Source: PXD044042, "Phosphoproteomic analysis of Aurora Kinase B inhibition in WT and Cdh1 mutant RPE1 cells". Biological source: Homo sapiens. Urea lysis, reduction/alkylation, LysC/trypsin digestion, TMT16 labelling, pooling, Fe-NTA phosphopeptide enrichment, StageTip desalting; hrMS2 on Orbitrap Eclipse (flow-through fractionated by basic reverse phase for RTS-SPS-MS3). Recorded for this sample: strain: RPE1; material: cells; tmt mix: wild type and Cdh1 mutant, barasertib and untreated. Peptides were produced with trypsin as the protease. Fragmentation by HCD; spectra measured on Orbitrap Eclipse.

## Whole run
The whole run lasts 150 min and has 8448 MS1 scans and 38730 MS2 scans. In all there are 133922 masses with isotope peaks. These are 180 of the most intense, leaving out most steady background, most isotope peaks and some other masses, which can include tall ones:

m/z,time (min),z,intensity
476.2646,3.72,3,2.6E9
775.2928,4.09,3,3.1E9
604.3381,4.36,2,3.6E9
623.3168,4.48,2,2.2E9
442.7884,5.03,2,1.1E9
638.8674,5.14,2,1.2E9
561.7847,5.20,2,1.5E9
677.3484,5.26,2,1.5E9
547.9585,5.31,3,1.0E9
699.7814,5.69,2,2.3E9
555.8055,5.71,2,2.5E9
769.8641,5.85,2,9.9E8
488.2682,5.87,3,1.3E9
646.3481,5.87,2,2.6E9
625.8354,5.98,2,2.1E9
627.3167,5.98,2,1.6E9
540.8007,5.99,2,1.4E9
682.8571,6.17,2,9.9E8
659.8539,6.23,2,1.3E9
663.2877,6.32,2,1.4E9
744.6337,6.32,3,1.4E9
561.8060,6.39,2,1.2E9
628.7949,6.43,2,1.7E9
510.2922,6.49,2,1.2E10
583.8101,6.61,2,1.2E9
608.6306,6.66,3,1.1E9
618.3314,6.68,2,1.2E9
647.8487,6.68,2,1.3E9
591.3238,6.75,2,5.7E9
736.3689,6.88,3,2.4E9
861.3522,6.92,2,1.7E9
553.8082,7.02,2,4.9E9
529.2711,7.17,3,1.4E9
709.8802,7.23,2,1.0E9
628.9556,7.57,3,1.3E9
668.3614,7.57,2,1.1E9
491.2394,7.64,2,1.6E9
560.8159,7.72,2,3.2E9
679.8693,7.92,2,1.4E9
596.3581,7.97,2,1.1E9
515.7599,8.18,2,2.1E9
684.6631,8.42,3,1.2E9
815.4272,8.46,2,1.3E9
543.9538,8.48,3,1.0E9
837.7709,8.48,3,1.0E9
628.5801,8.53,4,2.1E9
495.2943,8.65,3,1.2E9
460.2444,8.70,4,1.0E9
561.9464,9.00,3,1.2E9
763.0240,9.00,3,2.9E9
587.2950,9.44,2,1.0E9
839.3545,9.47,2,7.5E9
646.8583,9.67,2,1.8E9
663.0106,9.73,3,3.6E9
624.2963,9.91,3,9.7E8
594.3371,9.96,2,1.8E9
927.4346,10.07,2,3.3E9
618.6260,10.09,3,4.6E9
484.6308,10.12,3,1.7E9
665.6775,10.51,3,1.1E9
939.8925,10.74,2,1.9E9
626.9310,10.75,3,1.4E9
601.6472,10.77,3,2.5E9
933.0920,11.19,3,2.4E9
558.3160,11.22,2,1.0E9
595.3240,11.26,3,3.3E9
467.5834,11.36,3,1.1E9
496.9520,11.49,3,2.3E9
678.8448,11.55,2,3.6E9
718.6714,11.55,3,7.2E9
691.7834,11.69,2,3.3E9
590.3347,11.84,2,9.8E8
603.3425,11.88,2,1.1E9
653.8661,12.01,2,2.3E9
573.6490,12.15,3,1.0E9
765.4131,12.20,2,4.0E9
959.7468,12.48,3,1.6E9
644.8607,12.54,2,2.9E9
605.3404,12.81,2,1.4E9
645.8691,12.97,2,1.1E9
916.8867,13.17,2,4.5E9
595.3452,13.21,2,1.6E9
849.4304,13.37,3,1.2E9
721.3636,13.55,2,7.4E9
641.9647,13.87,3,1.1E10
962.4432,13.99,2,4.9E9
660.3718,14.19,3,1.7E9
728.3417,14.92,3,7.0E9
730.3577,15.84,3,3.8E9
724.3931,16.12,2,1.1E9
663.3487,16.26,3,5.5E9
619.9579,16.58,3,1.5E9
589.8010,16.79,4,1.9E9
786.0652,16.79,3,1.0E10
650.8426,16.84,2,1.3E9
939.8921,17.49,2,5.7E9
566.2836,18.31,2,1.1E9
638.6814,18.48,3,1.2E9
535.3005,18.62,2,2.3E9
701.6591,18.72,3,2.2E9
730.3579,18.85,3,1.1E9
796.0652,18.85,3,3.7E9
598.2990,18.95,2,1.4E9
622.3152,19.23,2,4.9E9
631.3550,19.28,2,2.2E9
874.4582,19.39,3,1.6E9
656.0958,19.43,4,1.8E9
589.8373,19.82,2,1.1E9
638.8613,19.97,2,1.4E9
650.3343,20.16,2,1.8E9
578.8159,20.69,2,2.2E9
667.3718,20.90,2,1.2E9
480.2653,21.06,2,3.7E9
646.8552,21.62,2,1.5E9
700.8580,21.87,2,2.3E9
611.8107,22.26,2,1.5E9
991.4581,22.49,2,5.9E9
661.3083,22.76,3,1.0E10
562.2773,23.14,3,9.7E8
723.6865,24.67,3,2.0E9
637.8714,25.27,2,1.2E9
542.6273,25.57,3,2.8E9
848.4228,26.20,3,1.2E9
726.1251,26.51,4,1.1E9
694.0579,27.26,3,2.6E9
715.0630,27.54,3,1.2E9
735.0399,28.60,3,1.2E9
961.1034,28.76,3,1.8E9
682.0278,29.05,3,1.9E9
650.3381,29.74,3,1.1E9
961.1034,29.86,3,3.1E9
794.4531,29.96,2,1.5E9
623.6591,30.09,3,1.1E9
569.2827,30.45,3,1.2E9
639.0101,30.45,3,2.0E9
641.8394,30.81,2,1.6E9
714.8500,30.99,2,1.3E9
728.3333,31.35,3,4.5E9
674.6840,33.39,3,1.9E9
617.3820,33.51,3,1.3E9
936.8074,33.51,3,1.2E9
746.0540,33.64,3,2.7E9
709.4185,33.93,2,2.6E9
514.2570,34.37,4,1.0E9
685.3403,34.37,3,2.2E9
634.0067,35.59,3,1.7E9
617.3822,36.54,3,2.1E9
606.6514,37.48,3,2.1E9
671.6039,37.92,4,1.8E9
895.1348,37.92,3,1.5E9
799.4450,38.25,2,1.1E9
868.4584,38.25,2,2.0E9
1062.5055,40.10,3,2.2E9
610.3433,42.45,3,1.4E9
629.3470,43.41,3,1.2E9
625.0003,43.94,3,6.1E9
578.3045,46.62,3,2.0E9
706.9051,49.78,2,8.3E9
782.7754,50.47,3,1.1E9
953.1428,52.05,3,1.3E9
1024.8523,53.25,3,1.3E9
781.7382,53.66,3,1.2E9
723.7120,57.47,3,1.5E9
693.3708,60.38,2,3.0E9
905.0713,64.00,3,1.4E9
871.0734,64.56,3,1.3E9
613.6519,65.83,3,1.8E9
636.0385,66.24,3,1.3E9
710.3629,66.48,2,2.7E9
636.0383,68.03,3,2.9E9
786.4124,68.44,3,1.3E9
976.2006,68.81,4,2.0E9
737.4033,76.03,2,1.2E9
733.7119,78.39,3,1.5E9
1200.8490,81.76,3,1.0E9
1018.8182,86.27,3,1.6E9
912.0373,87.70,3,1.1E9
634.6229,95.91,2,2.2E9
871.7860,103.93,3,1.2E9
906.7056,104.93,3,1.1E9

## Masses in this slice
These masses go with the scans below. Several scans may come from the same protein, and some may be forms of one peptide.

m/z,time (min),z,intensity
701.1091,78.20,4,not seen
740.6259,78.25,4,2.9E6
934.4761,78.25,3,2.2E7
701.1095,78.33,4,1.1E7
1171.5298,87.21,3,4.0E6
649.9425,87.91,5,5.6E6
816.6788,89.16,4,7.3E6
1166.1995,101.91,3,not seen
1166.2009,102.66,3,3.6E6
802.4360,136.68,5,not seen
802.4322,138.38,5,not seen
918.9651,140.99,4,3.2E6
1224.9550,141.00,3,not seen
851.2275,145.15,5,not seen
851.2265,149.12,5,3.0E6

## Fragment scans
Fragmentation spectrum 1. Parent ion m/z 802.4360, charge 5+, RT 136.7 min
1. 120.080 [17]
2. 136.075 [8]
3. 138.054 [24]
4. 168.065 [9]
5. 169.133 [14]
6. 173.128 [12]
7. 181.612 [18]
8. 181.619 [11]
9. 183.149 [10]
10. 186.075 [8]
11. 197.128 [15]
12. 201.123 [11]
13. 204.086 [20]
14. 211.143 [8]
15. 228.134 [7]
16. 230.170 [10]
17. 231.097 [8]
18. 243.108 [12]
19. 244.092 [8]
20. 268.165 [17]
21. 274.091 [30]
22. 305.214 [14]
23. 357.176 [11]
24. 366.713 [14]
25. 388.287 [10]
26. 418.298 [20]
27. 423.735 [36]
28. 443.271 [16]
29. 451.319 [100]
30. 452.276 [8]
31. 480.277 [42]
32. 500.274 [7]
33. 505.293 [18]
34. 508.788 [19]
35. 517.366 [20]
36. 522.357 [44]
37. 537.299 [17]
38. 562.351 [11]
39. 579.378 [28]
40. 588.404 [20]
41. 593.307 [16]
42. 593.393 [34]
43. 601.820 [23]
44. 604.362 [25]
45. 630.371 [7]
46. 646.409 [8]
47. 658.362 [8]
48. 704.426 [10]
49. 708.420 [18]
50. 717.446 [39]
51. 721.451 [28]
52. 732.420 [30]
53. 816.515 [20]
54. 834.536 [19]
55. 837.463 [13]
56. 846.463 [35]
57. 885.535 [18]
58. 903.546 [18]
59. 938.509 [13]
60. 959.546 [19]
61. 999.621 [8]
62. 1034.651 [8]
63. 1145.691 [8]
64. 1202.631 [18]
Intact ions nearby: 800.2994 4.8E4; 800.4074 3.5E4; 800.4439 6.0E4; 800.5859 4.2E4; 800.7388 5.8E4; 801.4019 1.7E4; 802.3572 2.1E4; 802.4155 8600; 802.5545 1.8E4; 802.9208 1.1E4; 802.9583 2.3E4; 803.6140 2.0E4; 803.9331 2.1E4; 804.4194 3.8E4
Ions assigned:
  451.319 y1 +K[+304.2071]
  579.378 y2 +Q
  708.420 y3 +E
  837.463 y4 +E
  938.509 y5 +T
  418.298 b1 +[+304.2071]-L
  517.366 b2 +V
  588.404 b3 +A
  717.446 b4 +E
  816.515 b5 +V
  903.546 b6 +S
  562.351 y2-NH3
  885.535 b6-H2O
  268.165 internal PVA
  357.176 internal VEGA
  120.080 immonium F
  305.214 intact tag
Peptide matches:
1. [+304.2071]-LVAEVSLQNPLPVALEGC[+57.0215]TFTVEGAGLTEEQK[+304.2071] - 90%
Protein: Protein-glutamine gamma-glutamyltransferase 2 (TGM2, P21980)

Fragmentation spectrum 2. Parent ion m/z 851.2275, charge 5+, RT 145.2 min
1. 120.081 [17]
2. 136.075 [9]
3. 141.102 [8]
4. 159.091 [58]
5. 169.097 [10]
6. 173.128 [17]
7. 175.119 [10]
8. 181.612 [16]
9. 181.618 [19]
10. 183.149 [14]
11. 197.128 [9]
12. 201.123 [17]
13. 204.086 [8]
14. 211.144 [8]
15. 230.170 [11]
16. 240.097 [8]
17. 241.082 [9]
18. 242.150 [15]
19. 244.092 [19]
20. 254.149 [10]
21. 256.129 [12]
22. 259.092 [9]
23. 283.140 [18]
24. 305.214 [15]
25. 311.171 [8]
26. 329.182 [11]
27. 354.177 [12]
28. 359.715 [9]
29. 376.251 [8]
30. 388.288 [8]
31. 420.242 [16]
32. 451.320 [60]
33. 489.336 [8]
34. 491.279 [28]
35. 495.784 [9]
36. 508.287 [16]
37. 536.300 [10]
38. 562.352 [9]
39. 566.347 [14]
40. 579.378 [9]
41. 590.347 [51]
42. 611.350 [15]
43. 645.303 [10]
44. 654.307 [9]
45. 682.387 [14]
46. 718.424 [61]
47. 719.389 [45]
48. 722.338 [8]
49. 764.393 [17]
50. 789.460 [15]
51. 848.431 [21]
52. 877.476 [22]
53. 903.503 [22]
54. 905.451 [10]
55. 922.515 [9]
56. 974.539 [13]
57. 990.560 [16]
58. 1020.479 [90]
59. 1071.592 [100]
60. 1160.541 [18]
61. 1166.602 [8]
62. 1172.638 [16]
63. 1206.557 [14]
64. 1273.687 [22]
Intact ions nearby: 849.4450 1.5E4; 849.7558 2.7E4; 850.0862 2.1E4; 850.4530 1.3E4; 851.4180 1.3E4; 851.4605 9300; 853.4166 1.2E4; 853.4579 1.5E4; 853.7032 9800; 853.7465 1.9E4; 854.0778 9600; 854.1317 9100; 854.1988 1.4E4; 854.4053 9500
Ions assigned:
  175.119 y1 +R
  508.287 y4 +GLY
  718.424 y6 +PI
  359.715 y6++
  789.460 y7 +A
  903.503 y8 +N
  974.539 y9 +A
  1071.592 y10 +P
  536.300 y10++
  1172.638 y11 +T
  1273.687 y12 +T
  1166.602 y21++
  420.242 b1 +[+304.2071]-D
  491.279 b2 +A
  590.347 b3 +V
  719.389 b4 +E
  848.431 b5 +E
  905.451 b6 +G
  1020.479 b7 +D
  1206.557 b8 +W
  562.352 a3
  141.102 internal PA-CO
  169.097 internal PA
  173.128 internal TV-CO
  183.149 internal PI-CO
  201.123 internal TV
  211.144 internal PI
  241.082 internal EE-H2O
  242.150 internal LQ
  244.092 internal DQ
  259.092 internal EE
  283.140 internal PAN
  311.171 internal SLQ-H2O
  329.182 internal SLQ
  354.177 internal PANA
  136.075 immonium Y
  159.091 immonium W
  305.214 intact tag
Peptide matches:
1. [+304.2071]-DAVEEGDWTATVVDQQDC[+57.0215]TLSLQLTTPANAPIGLYR - 99%
Protein: Protein-glutamine gamma-glutamyltransferase 2 (TGM2, P21980)

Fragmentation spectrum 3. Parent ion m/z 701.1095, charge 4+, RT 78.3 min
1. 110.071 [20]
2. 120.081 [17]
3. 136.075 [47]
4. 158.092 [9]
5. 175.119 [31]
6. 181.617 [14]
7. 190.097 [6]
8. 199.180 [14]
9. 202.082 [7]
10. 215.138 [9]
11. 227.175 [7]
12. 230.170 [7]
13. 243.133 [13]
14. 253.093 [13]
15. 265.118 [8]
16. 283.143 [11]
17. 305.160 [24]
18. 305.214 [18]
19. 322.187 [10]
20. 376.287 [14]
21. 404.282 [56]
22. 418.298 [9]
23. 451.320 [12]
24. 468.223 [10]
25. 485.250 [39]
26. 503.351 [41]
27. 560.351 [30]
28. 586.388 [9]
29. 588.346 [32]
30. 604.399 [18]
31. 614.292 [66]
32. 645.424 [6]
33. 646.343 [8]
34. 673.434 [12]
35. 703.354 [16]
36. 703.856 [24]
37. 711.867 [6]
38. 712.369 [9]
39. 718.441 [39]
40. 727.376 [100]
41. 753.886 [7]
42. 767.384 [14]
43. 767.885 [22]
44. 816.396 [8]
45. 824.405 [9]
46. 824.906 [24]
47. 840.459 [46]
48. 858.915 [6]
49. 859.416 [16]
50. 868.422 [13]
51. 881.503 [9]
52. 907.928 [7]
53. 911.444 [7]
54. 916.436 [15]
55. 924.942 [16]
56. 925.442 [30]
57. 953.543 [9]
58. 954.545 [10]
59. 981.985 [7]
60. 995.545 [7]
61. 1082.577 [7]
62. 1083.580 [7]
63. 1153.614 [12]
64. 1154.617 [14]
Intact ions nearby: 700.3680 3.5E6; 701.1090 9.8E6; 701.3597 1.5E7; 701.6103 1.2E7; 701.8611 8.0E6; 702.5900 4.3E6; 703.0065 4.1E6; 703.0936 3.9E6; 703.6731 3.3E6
Ions assigned:
  175.119 y1 +R
  322.187 y2 +F
  485.250 y3 +Y
  614.292 y4 +E
  727.376 y5 +I
  840.459 y6 +L
  953.543 y7 +L
  1154.617 y9 +SN
  824.906 y13++
  404.282 b1 +[+304.2071]-V
  503.351 b2 +V
  604.399 b3 +T
  718.441 b4 +N
  881.503 b5 +Y
  995.545 b6 +N
  1082.577 b7 +S
  1153.614 b8 +A
  703.354 b10++ +HD
  767.384 b11++ +Q
  824.405 b12++ +N
  924.942 b14++ +SN
  158.092 y1-NH3
  305.160 y2-NH3
  468.223 y3-NH3
  816.396 y13-NH3++
  586.388 b3-H2O
  858.915 b13-H2O++
  916.436 b14-NH3++
  376.287 a1
  199.180 internal LL-CO
  202.082 internal NS
  215.138 internal IE-CO
  227.175 internal LL
  243.133 internal IE
  253.093 internal HD
  110.071 immonium H
  120.081 immonium F
  136.075 immonium Y
  305.214 intact tag
  703.856 b10++ isotope
  767.885 b11++ isotope
  925.442 b14++ isotope
  954.545 y7 isotope
  1083.580 b7 isotope
Peptide matches:
1. [+304.2071]-VVTNYNSAHDQNSNLLIEYFR - 99%
Protein: Protein-glutamine gamma-glutamyltransferase 2 (TGM2, P21980)

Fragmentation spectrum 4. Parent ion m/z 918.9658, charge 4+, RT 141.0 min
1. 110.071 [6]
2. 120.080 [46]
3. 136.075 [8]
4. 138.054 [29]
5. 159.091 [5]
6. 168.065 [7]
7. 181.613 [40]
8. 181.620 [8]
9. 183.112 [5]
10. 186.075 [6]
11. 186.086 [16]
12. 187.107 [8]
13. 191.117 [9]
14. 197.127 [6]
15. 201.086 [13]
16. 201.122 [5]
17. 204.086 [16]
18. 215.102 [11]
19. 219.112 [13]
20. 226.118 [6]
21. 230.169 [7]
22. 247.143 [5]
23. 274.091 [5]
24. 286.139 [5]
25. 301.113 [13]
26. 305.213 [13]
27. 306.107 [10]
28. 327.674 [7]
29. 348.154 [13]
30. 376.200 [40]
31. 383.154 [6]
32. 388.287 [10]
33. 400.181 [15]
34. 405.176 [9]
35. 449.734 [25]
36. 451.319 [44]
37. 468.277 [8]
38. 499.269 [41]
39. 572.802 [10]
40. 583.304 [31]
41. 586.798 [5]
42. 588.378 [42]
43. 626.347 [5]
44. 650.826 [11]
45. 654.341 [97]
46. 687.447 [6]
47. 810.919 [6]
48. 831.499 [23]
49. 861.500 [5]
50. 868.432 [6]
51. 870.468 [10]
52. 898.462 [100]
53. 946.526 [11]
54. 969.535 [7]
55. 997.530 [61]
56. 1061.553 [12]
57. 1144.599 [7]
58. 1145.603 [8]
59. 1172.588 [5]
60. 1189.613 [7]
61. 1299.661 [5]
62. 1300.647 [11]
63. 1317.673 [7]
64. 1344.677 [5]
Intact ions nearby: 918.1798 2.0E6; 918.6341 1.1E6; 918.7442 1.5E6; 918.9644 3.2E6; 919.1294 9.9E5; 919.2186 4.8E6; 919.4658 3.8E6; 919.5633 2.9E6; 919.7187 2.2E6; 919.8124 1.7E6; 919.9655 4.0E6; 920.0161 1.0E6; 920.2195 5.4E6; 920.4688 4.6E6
Ions assigned:
  451.319 y1 +K[+304.2071]
  588.378 y2 +H
  687.447 y3 +V
  831.499 y5 +GS
  946.526 y6 +D
  1061.553 y7 +D
  1189.613 y8 +Q
  1317.673 y9 +Q
  468.277 b1 +[+304.2071]-Y
  583.304 b2 +D
  654.341 b3 +A
  898.462 b5 +PF
  997.530 b6 +V
  1144.599 b7 +F
  1344.677 b9 +AE
  1172.588 y8-NH3
  586.798 y8-NH3++
  1299.661 y9-H2O
  1300.647 y9-NH3
  650.826 y9-NH3++
  626.347 a3
  870.468 a5
  969.535 a6
  186.086 internal NA
  187.107 internal SV
  191.117 internal FA-CO
  201.086 internal AE
  215.102 internal DV
  219.112 internal FA
  247.143 internal FV
  286.139 internal ADV
  301.113 internal NAD
  348.154 internal FAE
  400.181 internal VNAD
  110.071 immonium H
  120.080 immonium F
  136.075 immonium Y
  159.091 immonium W
  305.213 intact tag
  1145.603 b7 isotope
Peptide matches:
1. [+304.2071]-YDAPFVFAEVNADVVDWIQQDDGSVHK[+304.2071] - 99%
Protein: Protein-glutamine gamma-glutamyltransferase 2 (TGM2, P21980)

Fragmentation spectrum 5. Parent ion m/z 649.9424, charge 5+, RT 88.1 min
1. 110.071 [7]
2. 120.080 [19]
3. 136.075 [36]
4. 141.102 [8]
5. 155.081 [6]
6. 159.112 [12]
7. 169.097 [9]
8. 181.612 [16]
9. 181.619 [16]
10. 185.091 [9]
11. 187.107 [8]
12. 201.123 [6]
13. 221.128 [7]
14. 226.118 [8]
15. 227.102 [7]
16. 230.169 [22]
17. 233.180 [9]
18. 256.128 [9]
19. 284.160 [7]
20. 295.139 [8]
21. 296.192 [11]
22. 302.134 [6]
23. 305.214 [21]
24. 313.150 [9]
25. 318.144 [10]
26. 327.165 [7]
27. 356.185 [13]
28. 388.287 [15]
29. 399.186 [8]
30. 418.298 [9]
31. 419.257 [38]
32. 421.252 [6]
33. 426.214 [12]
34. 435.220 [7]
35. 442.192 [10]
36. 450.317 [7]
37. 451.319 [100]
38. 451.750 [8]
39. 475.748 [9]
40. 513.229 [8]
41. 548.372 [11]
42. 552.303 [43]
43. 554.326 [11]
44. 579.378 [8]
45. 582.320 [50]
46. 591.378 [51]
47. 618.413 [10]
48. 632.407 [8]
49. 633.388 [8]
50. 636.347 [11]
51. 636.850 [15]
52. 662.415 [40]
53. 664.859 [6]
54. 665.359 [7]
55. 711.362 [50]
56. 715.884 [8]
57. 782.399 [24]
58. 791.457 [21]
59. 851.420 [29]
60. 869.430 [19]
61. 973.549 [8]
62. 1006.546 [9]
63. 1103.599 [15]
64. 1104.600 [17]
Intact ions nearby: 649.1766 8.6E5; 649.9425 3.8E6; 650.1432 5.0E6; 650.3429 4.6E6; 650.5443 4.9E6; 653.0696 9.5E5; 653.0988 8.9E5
Ions assigned:
  451.319 y1 +K[+304.2071]
  591.378 y3 +GT[-18.0106]
  296.192 y3++
  662.415 y4 +A
  791.457 y5 +E
  1006.546 y7 +SQ
  1103.599 y8 +P
  552.303 y8++
  636.347 y10++ +PA
  664.859 y11++ +G
  419.257 b1 +[+304.2071]-N
  582.320 b2 +Y
  711.362 b3 +E
  782.399 b4 +A
  869.430 b5 +S
  451.750 y6-NH3++
  851.420 b5-H2O
  554.326 a2
  141.102 internal PA-CO
  155.081 internal GP
  159.112 internal SV-CO
  169.097 internal PA
  185.091 internal PS
  187.107 internal SV
  201.123 internal SL
  226.118 internal GPA
  256.128 internal TGP
  295.139 internal PSQ-H2O
  302.134 internal SVD
  313.150 internal PSQ
  327.165 internal TGPA
  435.220 internal TFSV
  442.192 internal PSQE
  513.229 internal PSQEA
  120.080 immonium F
  136.075 immonium Y
  305.214 intact tag
  636.850 y10++ isotope
  665.359 y11++ isotope
  1104.600 y8 isotope
Peptide matches:
1. [+304.2071]-NYEASVDSLTFSVVTGPAPSQEAGT[-18.0106]K[+304.2071] - 90%
Protein: Protein-glutamine gamma-glutamyltransferase 2 (TGM2, P21980)

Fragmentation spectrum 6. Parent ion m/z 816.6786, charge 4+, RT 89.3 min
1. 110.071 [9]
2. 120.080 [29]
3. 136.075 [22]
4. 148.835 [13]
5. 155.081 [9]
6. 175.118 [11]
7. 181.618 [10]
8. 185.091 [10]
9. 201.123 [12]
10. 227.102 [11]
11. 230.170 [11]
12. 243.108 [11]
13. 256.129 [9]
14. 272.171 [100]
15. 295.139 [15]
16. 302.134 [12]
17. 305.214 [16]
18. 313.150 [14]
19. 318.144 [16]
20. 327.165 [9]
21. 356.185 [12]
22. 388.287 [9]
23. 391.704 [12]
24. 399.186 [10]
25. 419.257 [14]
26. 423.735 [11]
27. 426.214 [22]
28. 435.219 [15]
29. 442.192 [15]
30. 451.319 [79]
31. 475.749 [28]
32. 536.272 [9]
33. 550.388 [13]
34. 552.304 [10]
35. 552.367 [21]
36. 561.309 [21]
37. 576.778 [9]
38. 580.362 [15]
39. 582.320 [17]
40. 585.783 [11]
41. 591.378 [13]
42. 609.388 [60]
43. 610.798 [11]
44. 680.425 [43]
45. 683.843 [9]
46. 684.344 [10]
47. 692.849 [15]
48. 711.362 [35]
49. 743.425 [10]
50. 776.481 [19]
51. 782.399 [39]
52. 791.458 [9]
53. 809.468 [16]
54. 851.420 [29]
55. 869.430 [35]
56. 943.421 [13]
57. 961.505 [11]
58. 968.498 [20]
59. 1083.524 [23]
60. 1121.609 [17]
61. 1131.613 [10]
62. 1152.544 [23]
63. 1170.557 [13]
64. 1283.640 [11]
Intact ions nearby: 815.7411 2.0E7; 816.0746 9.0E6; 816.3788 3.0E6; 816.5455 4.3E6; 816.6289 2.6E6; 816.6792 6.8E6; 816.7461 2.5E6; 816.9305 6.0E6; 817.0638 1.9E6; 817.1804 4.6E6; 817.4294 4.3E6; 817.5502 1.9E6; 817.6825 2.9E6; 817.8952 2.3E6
Against scan 5, the neutral mass is about 18.01 Da heavier. Recurring here: scan 5's b1, b2, b3, b4, b5 and y1. Shifted by that mass, divided by the ion's charge: scan 5's y3 to 609.388, y4 to 680.425, y5 to 809.468, y8 to 1121.609, y8++ to 561.309.
Ions assigned:
  451.319 y1 +K[+304.2071]
  552.367 y2 +T
  609.388 y3 +G
  680.425 y4 +A
  809.468 y5 +E
  1121.609 y8 +PSQ
  561.309 y8++
  419.257 b1 +[+304.2071]-N
  582.320 b2 +Y
  711.362 b3 +E
  782.399 b4 +A
  869.430 b5 +S
  968.498 b6 +V
  1083.524 b7 +D
  1170.557 b8 +S
  1283.640 b9 +L
  591.378 y3-H2O
  791.458 y5-H2O
  552.304 y8-H2O++
  851.420 b5-H2O
  1152.544 b8-H2O
  155.081 internal GP
  185.091 internal PS
  201.123 internal SL
  256.129 internal TGP
  295.139 internal PSQ-H2O
  302.134 internal SVD
  313.150 internal PSQ
  327.165 internal TGPA
  435.219 internal TFSV
  442.192 internal PSQE
  120.080 immonium F
  136.075 immonium Y
  305.214 intact tag
Peptide matches:
1. [+304.2071]-NYEASVDSLTFSVVTGPAPSQEAGTK[+304.2071] - 99%
Protein: Protein-glutamine gamma-glutamyltransferase 2 (TGM2, P21980)

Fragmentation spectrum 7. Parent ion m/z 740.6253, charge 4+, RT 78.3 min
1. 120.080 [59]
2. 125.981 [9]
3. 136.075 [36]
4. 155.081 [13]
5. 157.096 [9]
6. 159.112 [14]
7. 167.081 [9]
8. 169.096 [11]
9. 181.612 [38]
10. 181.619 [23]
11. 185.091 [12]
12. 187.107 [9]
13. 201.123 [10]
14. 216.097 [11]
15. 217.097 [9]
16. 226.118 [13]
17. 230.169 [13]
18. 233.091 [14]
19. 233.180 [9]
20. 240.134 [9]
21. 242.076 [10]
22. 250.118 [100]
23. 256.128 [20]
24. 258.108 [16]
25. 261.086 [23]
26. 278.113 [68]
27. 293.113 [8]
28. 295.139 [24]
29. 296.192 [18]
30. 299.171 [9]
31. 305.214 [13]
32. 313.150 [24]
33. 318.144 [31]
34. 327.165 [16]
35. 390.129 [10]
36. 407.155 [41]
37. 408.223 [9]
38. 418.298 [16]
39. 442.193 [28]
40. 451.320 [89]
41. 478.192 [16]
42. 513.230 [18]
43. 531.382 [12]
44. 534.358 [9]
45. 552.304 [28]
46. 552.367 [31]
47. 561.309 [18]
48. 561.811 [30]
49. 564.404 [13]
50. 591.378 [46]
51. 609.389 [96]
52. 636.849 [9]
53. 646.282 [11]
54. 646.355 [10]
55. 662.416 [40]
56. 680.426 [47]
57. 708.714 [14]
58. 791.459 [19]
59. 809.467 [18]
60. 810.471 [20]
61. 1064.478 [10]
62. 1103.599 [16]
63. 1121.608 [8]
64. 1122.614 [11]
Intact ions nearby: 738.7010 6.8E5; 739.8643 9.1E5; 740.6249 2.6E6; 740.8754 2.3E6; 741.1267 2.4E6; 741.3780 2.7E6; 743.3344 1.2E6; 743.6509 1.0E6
Against scan 6, this peptide measures about 304.21 Da lighter. Shared peaks include scan 6's y1, y2, y3, y4, y5, y8 and y8++. Shifted by that mass: scan 6's b2 to 278.113, b3 to 407.155, b4 to 478.192.
Ions assigned:
  451.320 y1 +K[+304.2071]
  552.367 y2 +T
  609.389 y3 +G
  680.426 y4 +A
  809.467 y5 +E
  1121.608 y8 +PSQ
  561.309 y8++
  278.113 b2 +NY
  407.155 b3 +E
  478.192 b4 +A
  534.358 y2-H2O
  591.378 y3-H2O
  296.192 y3-H2O++
  662.416 y4-H2O
  791.459 y5-H2O
  1103.599 y8-H2O
  552.304 y8-H2O++
  261.086 b2-NH3
  390.129 b3-NH3
  646.282 b6-H2O
  250.118 a2
  155.081 internal GP
  157.096 internal PS-CO
  159.112 internal SV-CO
  167.081 internal PS-H2O
  169.096 internal PA
  185.091 internal PS
  187.107 internal SV
  201.123 internal SL
  216.097 internal SQ
  226.118 internal GPA
  256.128 internal TGP
  258.108 internal QE
  293.113 internal YE
  295.139 internal PSQ-H2O
  313.150 internal PSQ
  327.165 internal TGPA
  442.193 internal PSQE
  513.230 internal PSQEA
  120.080 immonium F
  136.075 immonium Y
  305.214 intact tag
  1122.614 y8 isotope
Peptide matches:
1. NYEASVDSLTFSVVTGPAPSQEAGTK[+304.2071] - 90%
Protein: Protein-glutamine gamma-glutamyltransferase 2 (TGM2, P21980)

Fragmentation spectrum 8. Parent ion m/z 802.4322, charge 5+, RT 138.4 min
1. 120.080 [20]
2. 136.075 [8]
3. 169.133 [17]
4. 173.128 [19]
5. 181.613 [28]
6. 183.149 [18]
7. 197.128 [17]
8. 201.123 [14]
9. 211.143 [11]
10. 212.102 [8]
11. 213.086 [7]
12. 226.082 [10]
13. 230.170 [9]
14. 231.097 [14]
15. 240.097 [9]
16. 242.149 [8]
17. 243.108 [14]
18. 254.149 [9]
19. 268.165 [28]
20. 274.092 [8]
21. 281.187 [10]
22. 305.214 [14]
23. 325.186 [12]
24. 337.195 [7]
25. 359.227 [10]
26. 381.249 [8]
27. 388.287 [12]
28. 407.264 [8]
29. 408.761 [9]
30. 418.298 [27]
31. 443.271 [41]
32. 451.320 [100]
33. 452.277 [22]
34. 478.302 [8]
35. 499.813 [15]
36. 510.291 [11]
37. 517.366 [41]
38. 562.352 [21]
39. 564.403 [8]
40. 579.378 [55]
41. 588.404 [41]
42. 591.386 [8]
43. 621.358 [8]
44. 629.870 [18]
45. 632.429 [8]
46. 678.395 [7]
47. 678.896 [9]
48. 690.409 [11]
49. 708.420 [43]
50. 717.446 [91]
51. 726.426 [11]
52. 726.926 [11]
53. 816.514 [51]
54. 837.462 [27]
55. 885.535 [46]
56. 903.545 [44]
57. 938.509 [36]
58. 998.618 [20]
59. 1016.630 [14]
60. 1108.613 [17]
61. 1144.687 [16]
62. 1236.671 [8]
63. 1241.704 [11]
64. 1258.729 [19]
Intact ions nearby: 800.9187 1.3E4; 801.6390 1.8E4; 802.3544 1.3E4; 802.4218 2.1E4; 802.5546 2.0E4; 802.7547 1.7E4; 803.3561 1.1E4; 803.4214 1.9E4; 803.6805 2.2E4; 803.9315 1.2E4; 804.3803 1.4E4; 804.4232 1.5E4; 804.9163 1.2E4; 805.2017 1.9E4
Same precursor as scan 1, but 2 min later. The peaks in common include that scan's b4, b5, b6, y1, y2, y3, y4 and y5.
Ions assigned:
  451.320 y1 +K[+304.2071]
  579.378 y2 +Q
  708.420 y3 +E
  837.462 y4 +E
  938.509 y5 +T
  1108.613 y7 +GL
  1236.671 y9 +GA
  418.298 b1 +[+304.2071]-L
  517.366 b2 +V
  588.404 b3 +A
  717.446 b4 +E
  816.514 b5 +V
  903.545 b6 +S
  1016.630 b7 +L
  1144.687 b8 +Q
  1258.729 b9 +N
  562.352 y2-NH3
  690.409 y3-H2O
  885.535 b6-H2O
  998.618 b7-H2O
  1241.704 b9-NH3
  169.133 internal PV-CO
  173.128 internal SL-CO
  183.149 internal PL-CO
  197.128 internal PV
  201.123 internal SL
  211.143 internal PL
  212.102 internal NP
  213.086 internal TE-H2O
  231.097 internal TE
  242.149 internal LQ
  243.108 internal QN
  268.165 internal PVA
  325.186 internal NPL
  381.249 internal LPVA
  407.264 internal PLPV
  478.302 internal PLPVA
  510.291 internal PVALE
  591.386 internal PLPVAL
  120.080 immonium F
  305.214 intact tag
Peptide matches:
1. [+304.2071]-LVAEVSLQNPLPVALEGC[+57.0215]TFTVEGAGLTEEQK[+304.2071] - 99%
Protein: Protein-glutamine gamma-glutamyltransferase 2 (TGM2, P21980)

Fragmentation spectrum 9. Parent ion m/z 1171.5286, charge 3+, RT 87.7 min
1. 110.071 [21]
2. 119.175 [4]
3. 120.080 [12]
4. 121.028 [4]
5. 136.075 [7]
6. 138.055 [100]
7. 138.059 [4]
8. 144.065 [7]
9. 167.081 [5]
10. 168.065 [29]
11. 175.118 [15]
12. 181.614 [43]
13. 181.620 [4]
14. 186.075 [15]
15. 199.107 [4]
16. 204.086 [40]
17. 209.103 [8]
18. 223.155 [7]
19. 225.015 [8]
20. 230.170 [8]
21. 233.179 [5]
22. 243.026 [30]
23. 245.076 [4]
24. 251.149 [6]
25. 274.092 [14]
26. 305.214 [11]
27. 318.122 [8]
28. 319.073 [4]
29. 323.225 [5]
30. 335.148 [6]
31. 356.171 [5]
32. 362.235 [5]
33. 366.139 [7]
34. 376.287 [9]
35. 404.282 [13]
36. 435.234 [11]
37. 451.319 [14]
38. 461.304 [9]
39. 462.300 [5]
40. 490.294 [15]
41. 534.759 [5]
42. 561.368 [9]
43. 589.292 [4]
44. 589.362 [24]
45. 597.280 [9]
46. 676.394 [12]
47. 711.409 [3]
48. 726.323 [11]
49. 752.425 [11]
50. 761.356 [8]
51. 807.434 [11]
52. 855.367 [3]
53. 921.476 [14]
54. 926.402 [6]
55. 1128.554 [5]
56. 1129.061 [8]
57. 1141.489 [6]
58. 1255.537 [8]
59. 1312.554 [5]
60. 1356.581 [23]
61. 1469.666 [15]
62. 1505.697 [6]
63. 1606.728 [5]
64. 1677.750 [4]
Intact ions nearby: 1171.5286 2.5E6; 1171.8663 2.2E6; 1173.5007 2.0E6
Ions assigned:
  175.118 y1 +R
  335.148 y2 +C[+57.0215]
  597.280 y4 +YV
  726.323 y5 +E
  855.367 y6 +E
  926.402 y7 +A
  1141.489 y9 +NT
  1255.537 y10 +N
  1356.581 y11 +T
  1469.666 y12 +I
  1606.728 y13 +H
  1677.750 y14 +A
  404.282 b1 +[+304.2071]-V
  461.304 b2 +G
  589.362 b3 +Q
  676.394 b4 +S
  807.434 b5 +M
  921.476 b6 +N
  318.122 y2-NH3
  376.287 a1
  561.368 a3
  356.171 internal FAH
  110.071 immonium H
  120.080 immonium F
  136.075 immonium Y
  305.214 intact tag
Peptide matches:
1. [+304.2071]-VGQSMNM[+15.9949]GSDFDVFAHITNNTAEEYVC[+57.0215]R - 99%
Protein: Protein-glutamine gamma-glutamyltransferase 2 (TGM2, P21980)

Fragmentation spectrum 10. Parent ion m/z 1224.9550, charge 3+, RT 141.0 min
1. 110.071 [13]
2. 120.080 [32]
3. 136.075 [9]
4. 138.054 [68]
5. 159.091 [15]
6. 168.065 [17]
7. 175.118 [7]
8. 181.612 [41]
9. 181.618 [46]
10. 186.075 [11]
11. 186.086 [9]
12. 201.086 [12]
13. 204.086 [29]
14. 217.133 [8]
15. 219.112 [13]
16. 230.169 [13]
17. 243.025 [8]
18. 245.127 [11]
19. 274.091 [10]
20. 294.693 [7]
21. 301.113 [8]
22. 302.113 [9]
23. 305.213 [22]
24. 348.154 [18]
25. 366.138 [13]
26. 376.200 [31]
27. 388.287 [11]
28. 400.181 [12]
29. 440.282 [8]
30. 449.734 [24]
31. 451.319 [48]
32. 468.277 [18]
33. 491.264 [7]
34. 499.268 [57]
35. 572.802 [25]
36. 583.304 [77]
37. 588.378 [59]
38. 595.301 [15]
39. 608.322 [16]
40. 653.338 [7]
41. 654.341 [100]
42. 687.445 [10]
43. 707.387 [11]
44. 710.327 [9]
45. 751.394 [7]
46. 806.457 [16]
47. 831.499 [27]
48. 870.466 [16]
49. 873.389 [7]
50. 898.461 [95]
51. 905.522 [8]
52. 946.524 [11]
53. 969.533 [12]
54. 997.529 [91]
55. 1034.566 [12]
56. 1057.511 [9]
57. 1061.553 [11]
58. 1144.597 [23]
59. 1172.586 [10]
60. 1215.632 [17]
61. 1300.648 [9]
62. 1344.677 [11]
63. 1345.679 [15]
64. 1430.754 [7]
Same neutral mass as scan 4, at another charge and at about the same time. Shared peaks include that scan's b7, b9, y1, y2, y3, y5, y6 and y7.
Ions assigned:
  451.319 y1 +K[+304.2071]
  588.378 y2 +H
  294.693 y2++
  687.445 y3 +V
  831.499 y5 +GS
  946.524 y6 +D
  1061.553 y7 +D
  1430.754 y10 +IQQ
  468.277 b1 +[+304.2071]-Y
  583.304 b2 +D
  654.341 b3 +A
  751.394 b4 +P
  898.461 b5 +F
  997.529 b6 +V
  1144.597 b7 +F
  1215.632 b8 +A
  1344.677 b9 +E
  1172.586 y8-NH3
  1300.648 y9-NH3
  440.282 a1
  870.466 a5
  969.533 a6
  186.086 internal NA
  201.086 internal AE
  217.133 internal PF-CO
  219.112 internal FA
  245.127 internal PF
  301.113 internal NAD
  302.113 internal DW
  348.154 internal FAE
  400.181 internal VNAD
  491.264 internal PFVF
  110.071 immonium H
  120.080 immonium F
  136.075 immonium Y
  159.091 immonium W
  305.213 intact tag
  1345.679 b9 isotope
Peptide matches:
1. [+304.2071]-YDAPFVFAEVNADVVDWIQQDDGSVHK[+304.2071] - 99%
Protein: Protein-glutamine gamma-glutamyltransferase 2 (TGM2, P21980)

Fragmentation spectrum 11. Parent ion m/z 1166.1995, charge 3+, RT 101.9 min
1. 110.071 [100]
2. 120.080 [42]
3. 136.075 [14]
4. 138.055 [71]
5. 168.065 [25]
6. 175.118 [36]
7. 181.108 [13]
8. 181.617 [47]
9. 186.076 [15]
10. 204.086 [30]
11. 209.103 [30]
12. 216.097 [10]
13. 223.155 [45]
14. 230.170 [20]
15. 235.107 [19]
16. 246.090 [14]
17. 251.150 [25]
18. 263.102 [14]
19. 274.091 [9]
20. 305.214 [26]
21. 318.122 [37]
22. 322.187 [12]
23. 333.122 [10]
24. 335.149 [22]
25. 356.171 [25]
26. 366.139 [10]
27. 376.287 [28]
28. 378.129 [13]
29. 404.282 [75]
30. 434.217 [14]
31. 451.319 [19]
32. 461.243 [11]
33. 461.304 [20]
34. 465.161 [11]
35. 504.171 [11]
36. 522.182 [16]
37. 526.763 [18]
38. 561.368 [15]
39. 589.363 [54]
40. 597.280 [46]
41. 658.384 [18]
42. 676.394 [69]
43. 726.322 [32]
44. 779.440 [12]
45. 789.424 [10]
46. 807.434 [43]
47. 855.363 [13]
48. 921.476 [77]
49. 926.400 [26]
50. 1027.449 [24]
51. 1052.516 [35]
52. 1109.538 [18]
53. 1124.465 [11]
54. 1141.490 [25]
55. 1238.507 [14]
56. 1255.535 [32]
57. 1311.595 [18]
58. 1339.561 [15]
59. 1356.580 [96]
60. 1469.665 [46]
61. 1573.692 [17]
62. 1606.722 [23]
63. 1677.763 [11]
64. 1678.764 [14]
Relative to scan 9, this peptide measures about 15.99 Da lighter. Shared peaks include that scan's y6, y7, y9, y10, y11, y12, y13 and y14.
Ions assigned:
  175.118 y1 +R
  335.149 y2 +C[+57.0215]
  434.217 y3 +V
  597.280 y4 +Y
  726.322 y5 +E
  855.363 y6 +E
  926.400 y7 +A
  1027.449 y8 +T
  1141.490 y9 +N
  1255.535 y10 +N
  1356.580 y11 +T
  1469.665 y12 +I
  1606.722 y13 +H
  1677.763 y14 +A
  404.282 b1 +[+304.2071]-V
  461.304 b2 +G
  589.363 b3 +Q
  676.394 b4 +S
  807.434 b5 +M
  921.476 b6 +N
  1052.516 b7 +M
  1109.538 b8 +G
  1311.595 b10 +SD
  1573.692 b12 +FD
  318.122 y2-NH3
  1124.465 y9-NH3
  1238.507 y10-NH3
  1339.561 y11-NH3
  658.384 b4-H2O
  789.424 b5-H2O
  376.287 a1
  561.368 a3
  779.440 a5
  181.108 internal AH-CO
  209.103 internal AH
  216.097 internal QS
  223.155 internal HI-CO
  235.107 internal DF-CO
  246.090 internal MN
  251.150 internal HI
  263.102 internal DF
  322.187 internal AHI
  333.122 internal SMN
  356.171 internal FAH
  378.129 internal DFD
  465.161 internal SDFD
  110.071 immonium H
  120.080 immonium F
  136.075 immonium Y
  305.214 intact tag
  1678.764 y14 isotope
Peptide matches:
1. [+304.2071]-VGQSMNMGSDFDVFAHITNNTAEEYVC[+57.0215]R - 99%
Protein: Protein-glutamine gamma-glutamyltransferase 2 (TGM2, P21980)

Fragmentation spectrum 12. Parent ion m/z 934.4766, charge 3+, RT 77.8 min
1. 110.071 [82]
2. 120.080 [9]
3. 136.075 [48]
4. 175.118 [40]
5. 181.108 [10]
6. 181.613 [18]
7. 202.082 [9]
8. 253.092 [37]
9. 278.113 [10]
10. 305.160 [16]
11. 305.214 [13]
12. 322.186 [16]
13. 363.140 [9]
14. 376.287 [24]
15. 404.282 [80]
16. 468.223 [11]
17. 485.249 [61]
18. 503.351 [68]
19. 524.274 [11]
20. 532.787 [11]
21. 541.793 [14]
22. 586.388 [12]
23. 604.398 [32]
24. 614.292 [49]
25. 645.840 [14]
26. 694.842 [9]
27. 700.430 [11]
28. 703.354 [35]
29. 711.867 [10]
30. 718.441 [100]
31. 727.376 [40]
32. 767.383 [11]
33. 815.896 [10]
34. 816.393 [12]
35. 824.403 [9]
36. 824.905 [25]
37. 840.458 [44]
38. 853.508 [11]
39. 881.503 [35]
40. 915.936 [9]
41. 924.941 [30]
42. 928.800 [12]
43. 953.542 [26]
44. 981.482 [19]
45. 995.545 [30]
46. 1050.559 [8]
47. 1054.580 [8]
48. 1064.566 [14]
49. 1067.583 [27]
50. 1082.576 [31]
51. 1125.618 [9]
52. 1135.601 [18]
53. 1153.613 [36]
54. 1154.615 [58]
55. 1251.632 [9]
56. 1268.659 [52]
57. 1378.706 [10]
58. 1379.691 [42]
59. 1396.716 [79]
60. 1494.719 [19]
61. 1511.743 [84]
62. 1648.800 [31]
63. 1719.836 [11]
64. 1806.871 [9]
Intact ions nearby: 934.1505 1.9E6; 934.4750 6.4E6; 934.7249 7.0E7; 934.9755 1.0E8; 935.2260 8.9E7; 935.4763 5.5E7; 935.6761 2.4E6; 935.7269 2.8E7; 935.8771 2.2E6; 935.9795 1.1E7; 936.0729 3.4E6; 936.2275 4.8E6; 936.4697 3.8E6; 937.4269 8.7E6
The same neutral mass as scan 3, in a different charge state. Shared peaks include that scan's y2, y3, y4, y5, y6, y7, y9 and y13++.
Ions assigned:
  175.118 y1 +R
  322.186 y2 +F
  485.249 y3 +Y
  614.292 y4 +E
  727.376 y5 +I
  840.458 y6 +L
  953.542 y7 +L
  1067.583 y8 +N
  1154.615 y9 +S
  1268.659 y10 +N
  1396.716 y11 +Q
  1511.743 y12 +D
  1648.800 y13 +H
  824.905 y13++
  1719.836 y14 +A
  1806.871 y15 +S
  404.282 b1 +[+304.2071]-V
  503.351 b2 +V
  604.398 b3 +T
  718.441 b4 +N
  881.503 b5 +Y
  995.545 b6 +N
  1082.576 b7 +S
  1153.613 b8 +A
  645.840 b9++ +H
  703.354 b10++ +D
  767.383 b11++ +Q
  824.403 b12++ +N
  924.941 b14++ +SN
  981.482 b15++ +L
  305.160 y2-NH3
  468.223 y3-NH3
  1050.559 y8-NH3
  1251.632 y10-NH3
  1378.706 y11-H2O
  1379.691 y11-NH3
  1494.719 y12-NH3
  816.393 y13-NH3++
  586.388 b3-H2O
  700.430 b4-H2O
  1064.566 b7-H2O
  1135.601 b8-H2O
  694.842 b10-NH3++
  815.896 b12-NH3++
  915.936 b14-H2O++
  376.287 a1
  853.508 a5
  1054.580 a7
  1125.618 a8
  928.800 parent-NH3+++
  202.082 internal NS
  253.092 internal HD
  278.113 internal NY
  110.071 immonium H
  120.080 immonium F
  136.075 immonium Y
  305.214 intact tag
Peptide matches:
1. [+304.2071]-VVTNYNSAHDQNSNLLIEYFR - 99%
Protein: Protein-glutamine gamma-glutamyltransferase 2 (TGM2, P21980)

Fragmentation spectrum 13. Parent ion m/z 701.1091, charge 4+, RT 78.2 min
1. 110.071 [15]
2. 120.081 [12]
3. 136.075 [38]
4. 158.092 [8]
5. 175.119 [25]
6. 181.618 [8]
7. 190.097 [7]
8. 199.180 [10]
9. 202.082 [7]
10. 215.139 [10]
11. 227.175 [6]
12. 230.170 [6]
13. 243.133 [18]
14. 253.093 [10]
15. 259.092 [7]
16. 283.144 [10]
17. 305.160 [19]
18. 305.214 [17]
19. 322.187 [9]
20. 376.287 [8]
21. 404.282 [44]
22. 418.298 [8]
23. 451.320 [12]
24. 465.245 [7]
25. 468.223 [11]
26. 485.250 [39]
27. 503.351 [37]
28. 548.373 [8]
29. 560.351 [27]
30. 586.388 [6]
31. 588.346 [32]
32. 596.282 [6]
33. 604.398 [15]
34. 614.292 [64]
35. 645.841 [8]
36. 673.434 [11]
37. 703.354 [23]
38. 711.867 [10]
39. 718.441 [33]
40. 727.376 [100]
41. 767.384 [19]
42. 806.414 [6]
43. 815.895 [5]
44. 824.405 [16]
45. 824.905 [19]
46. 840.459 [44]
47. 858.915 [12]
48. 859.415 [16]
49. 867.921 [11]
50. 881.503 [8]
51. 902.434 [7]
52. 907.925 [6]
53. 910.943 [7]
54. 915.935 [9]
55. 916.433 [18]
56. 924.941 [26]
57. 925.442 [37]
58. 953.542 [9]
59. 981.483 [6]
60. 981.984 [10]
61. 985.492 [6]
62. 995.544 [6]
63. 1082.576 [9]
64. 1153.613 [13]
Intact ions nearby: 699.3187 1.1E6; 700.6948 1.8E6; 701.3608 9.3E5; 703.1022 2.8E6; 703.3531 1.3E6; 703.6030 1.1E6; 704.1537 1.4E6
Same neutral mass as scan 12, in a different charge state and at about the same time. The peaks in common include that scan's y1, y2, y3, y4, y5, y6, y7 and y13++.
Ions assigned:
  175.119 y1 +R
  322.187 y2 +F
  485.250 y3 +Y
  614.292 y4 +E
  727.376 y5 +I
  840.459 y6 +L
  953.542 y7 +L
  824.905 y13++
  404.282 b1 +[+304.2071]-V
  503.351 b2 +V
  604.398 b3 +T
  718.441 b4 +N
  881.503 b5 +Y
  995.544 b6 +N
  1082.576 b7 +S
  1153.613 b8 +A
  645.841 b9++ +H
  703.354 b10++ +D
  767.384 b11++ +Q
  824.405 b12++ +N
  867.921 b13++ +S
  924.941 b14++ +N
  981.483 b15++ +L
  158.092 y1-NH3
  305.160 y2-NH3
  468.223 y3-NH3
  596.282 y4-H2O
  586.388 b3-H2O
  815.895 b12-NH3++
  858.915 b13-H2O++
  915.935 b14-H2O++
  916.433 b14-NH3++
  376.287 a1
  199.180 internal LL-CO
  202.082 internal NS
  215.139 internal IE-CO
  227.175 internal LL
  243.133 internal IE
  253.093 internal HD
  110.071 immonium H
  120.081 immonium F
  136.075 immonium Y
  305.214 intact tag
  859.415 b13-H2O++ isotope
  925.442 b14++ isotope
  981.984 b15++ isotope
Peptide matches:
1. [+304.2071]-VVTNYNSAHDQNSNLLIEYFR - 99%
Protein: Protein-glutamine gamma-glutamyltransferase 2 (TGM2, P21980)

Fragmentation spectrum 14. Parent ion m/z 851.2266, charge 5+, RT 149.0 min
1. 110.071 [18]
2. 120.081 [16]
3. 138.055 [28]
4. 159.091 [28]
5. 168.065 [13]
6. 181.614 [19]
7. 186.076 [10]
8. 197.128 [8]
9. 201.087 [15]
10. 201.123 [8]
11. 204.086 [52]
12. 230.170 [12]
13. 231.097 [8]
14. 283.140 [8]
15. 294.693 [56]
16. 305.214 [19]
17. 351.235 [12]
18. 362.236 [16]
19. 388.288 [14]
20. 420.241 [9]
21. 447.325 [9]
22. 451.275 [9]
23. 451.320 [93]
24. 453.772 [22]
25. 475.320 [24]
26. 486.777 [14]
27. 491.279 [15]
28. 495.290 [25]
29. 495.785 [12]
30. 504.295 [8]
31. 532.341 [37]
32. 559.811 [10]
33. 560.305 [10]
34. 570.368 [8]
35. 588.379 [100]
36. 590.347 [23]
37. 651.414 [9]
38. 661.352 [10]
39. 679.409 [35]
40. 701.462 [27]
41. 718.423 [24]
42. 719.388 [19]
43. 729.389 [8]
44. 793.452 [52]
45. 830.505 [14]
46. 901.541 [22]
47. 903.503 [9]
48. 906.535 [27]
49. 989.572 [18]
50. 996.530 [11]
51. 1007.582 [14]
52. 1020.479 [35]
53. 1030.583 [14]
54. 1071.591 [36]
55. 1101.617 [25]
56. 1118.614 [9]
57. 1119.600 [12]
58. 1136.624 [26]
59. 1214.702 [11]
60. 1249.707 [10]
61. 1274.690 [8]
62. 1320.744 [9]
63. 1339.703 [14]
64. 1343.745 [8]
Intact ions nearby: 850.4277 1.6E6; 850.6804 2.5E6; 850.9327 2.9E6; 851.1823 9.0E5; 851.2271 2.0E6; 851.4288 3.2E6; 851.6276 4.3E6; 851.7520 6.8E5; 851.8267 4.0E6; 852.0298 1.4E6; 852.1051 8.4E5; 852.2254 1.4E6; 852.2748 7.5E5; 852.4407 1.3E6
Same precursor as scan 2, but 4 min later. Recurring here: scan 2's b1, b2, b3, b4, b7, y6, y8 and y10.
Ions assigned:
  718.423 y6
  903.503 y8 +NA
  1071.591 y10 +PA
  420.241 b1 +[+304.2071]-D
  491.279 b2 +A
  590.347 b3 +V
  719.388 b4 +E
  1020.479 b7 +EGD
  159.091 immonium W
  305.214 intact tag
Peptide matches:
1. [+304.2071]-DAVEEGDWTATVVDQQDC[+57.0215]TLSLQLTTPANAPIGLYR - 90%
Protein: Protein-glutamine gamma-glutamyltransferase 2 (TGM2, P21980)

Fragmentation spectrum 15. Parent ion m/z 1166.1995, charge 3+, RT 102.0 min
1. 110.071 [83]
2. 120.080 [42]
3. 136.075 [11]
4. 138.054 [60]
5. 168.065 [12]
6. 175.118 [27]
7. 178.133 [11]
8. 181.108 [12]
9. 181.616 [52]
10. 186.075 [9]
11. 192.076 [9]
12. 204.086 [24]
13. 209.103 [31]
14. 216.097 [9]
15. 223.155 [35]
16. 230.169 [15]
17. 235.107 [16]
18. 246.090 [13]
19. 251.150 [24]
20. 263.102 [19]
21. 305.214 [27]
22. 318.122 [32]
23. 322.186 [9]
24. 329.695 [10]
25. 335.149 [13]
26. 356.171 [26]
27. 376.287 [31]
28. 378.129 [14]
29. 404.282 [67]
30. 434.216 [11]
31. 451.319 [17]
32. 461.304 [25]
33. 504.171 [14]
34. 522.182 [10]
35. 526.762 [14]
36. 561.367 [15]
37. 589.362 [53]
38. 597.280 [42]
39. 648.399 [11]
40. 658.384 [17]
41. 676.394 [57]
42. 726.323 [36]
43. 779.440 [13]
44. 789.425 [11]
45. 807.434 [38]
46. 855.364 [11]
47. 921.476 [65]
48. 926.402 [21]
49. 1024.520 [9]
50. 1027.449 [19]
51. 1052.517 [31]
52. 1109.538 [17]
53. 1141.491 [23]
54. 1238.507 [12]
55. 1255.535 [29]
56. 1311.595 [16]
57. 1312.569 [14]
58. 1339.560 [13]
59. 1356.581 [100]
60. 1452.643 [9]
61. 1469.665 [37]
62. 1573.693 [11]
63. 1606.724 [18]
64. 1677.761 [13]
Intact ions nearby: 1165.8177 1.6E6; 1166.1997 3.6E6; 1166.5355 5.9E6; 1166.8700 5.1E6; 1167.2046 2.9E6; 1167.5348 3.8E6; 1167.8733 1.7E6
Same precursor as scan 11 and at about the same time. Shared peaks include that scan's y7, y8, y9, y10, y11, y12, y13 and y14.
Ions assigned:
  175.118 y1 +R
  335.149 y2 +C[+57.0215]
  434.216 y3 +V
  597.280 y4 +Y
  726.323 y5 +E
  855.364 y6 +E
  926.402 y7 +A
  1027.449 y8 +T
  1141.491 y9 +N
  1255.535 y10 +N
  1356.581 y11 +T
  1469.665 y12 +I
  1606.724 y13 +H
  1677.761 y14 +A
  404.282 b1 +[+304.2071]-V
  461.304 b2 +G
  589.362 b3 +Q
  676.394 b4 +S
  807.434 b5 +M
  921.476 b6 +N
  1052.517 b7 +M
  1109.538 b8 +G
  1311.595 b10 +SD
  1573.693 b12 +FD
  318.122 y2-NH3
  1238.507 y10-NH3
  1339.560 y11-NH3
  1452.643 y12-NH3
  658.384 b4-H2O
  789.425 b5-H2O
  376.287 a1
  561.367 a3
  648.399 a4
  779.440 a5
  1024.520 a7
  181.108 internal AH-CO
  209.103 internal AH
  216.097 internal QS
  223.155 internal HI-CO
  235.107 internal DF-CO
  246.090 internal MN
  251.150 internal HI
  263.102 internal DF
  322.186 internal AHI
  356.171 internal FAH
  378.129 internal DFD
  110.071 immonium H
  120.080 immonium F
  136.075 immonium Y
  305.214 intact tag
Peptide matches:
1. [+304.2071]-VGQSMNMGSDFDVFAHITNNTAEEYVC[+57.0215]R - 99%
Protein: Protein-glutamine gamma-glutamyltransferase 2 (TGM2, P21980)

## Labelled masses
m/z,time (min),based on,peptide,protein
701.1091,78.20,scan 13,[+304.2071]-VVTNYNSAHDQNSNLLIEYFR,TGM2
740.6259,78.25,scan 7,NYEASVDSLTFSVVTGPAPSQEAGTK[+304.2071],TGM2
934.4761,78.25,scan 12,[+304.2071]-VVTNYNSAHDQNSNLLIEYFR,TGM2
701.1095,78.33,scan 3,[+304.2071]-VVTNYNSAHDQNSNLLIEYFR,TGM2
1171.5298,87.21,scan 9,[+304.2071]-VGQSMNM[+15.9949]GSDFDVFAHITNNTAEEYVC[+57.0215]R,TGM2
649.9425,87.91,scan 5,[+304.2071]-NYEASVDSLTFSVVTGPAPSQEAGT[-18.0106]K[+304.2071],TGM2
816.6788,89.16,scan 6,[+304.2071]-NYEASVDSLTFSVVTGPAPSQEAGTK[+304.2071],TGM2
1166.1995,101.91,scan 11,[+304.2071]-VGQSMNMGSDFDVFAHITNNTAEEYVC[+57.0215]R,TGM2
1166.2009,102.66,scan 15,[+304.2071]-VGQSMNMGSDFDVFAHITNNTAEEYVC[+57.0215]R,TGM2
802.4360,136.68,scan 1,[+304.2071]-LVAEVSLQNPLPVALEGC[+57.0215]TFTVEGAGLTEEQK[+304.2071],TGM2
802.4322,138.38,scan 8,[+304.2071]-LVAEVSLQNPLPVALEGC[+57.0215]TFTVEGAGLTEEQK[+304.2071],TGM2
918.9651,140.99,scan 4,[+304.2071]-YDAPFVFAEVNADVVDWIQQDDGSVHK[+304.2071],TGM2
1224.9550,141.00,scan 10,[+304.2071]-YDAPFVFAEVNADVVDWIQQDDGSVHK[+304.2071],TGM2
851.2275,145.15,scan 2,[+304.2071]-DAVEEGDWTATVVDQQDC[+57.0215]TLSLQLTTPANAPIGLYR,TGM2
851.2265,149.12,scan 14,[+304.2071]-DAVEEGDWTATVVDQQDC[+57.0215]TLSLQLTTPANAPIGLYR,TGM2

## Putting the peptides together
- Scans 1, 2, 3, 4, 5, 6, 7, 8, 9, 10, 11, 12, 13, 14 and 15: 6 peptides of Protein-glutamine gamma-glutamyltransferase 2 (TGM2, P21980). These scans cover residues 49-74, 81-116, 297-317, 388-414, 479-506 and 603-634 of its 687 residues.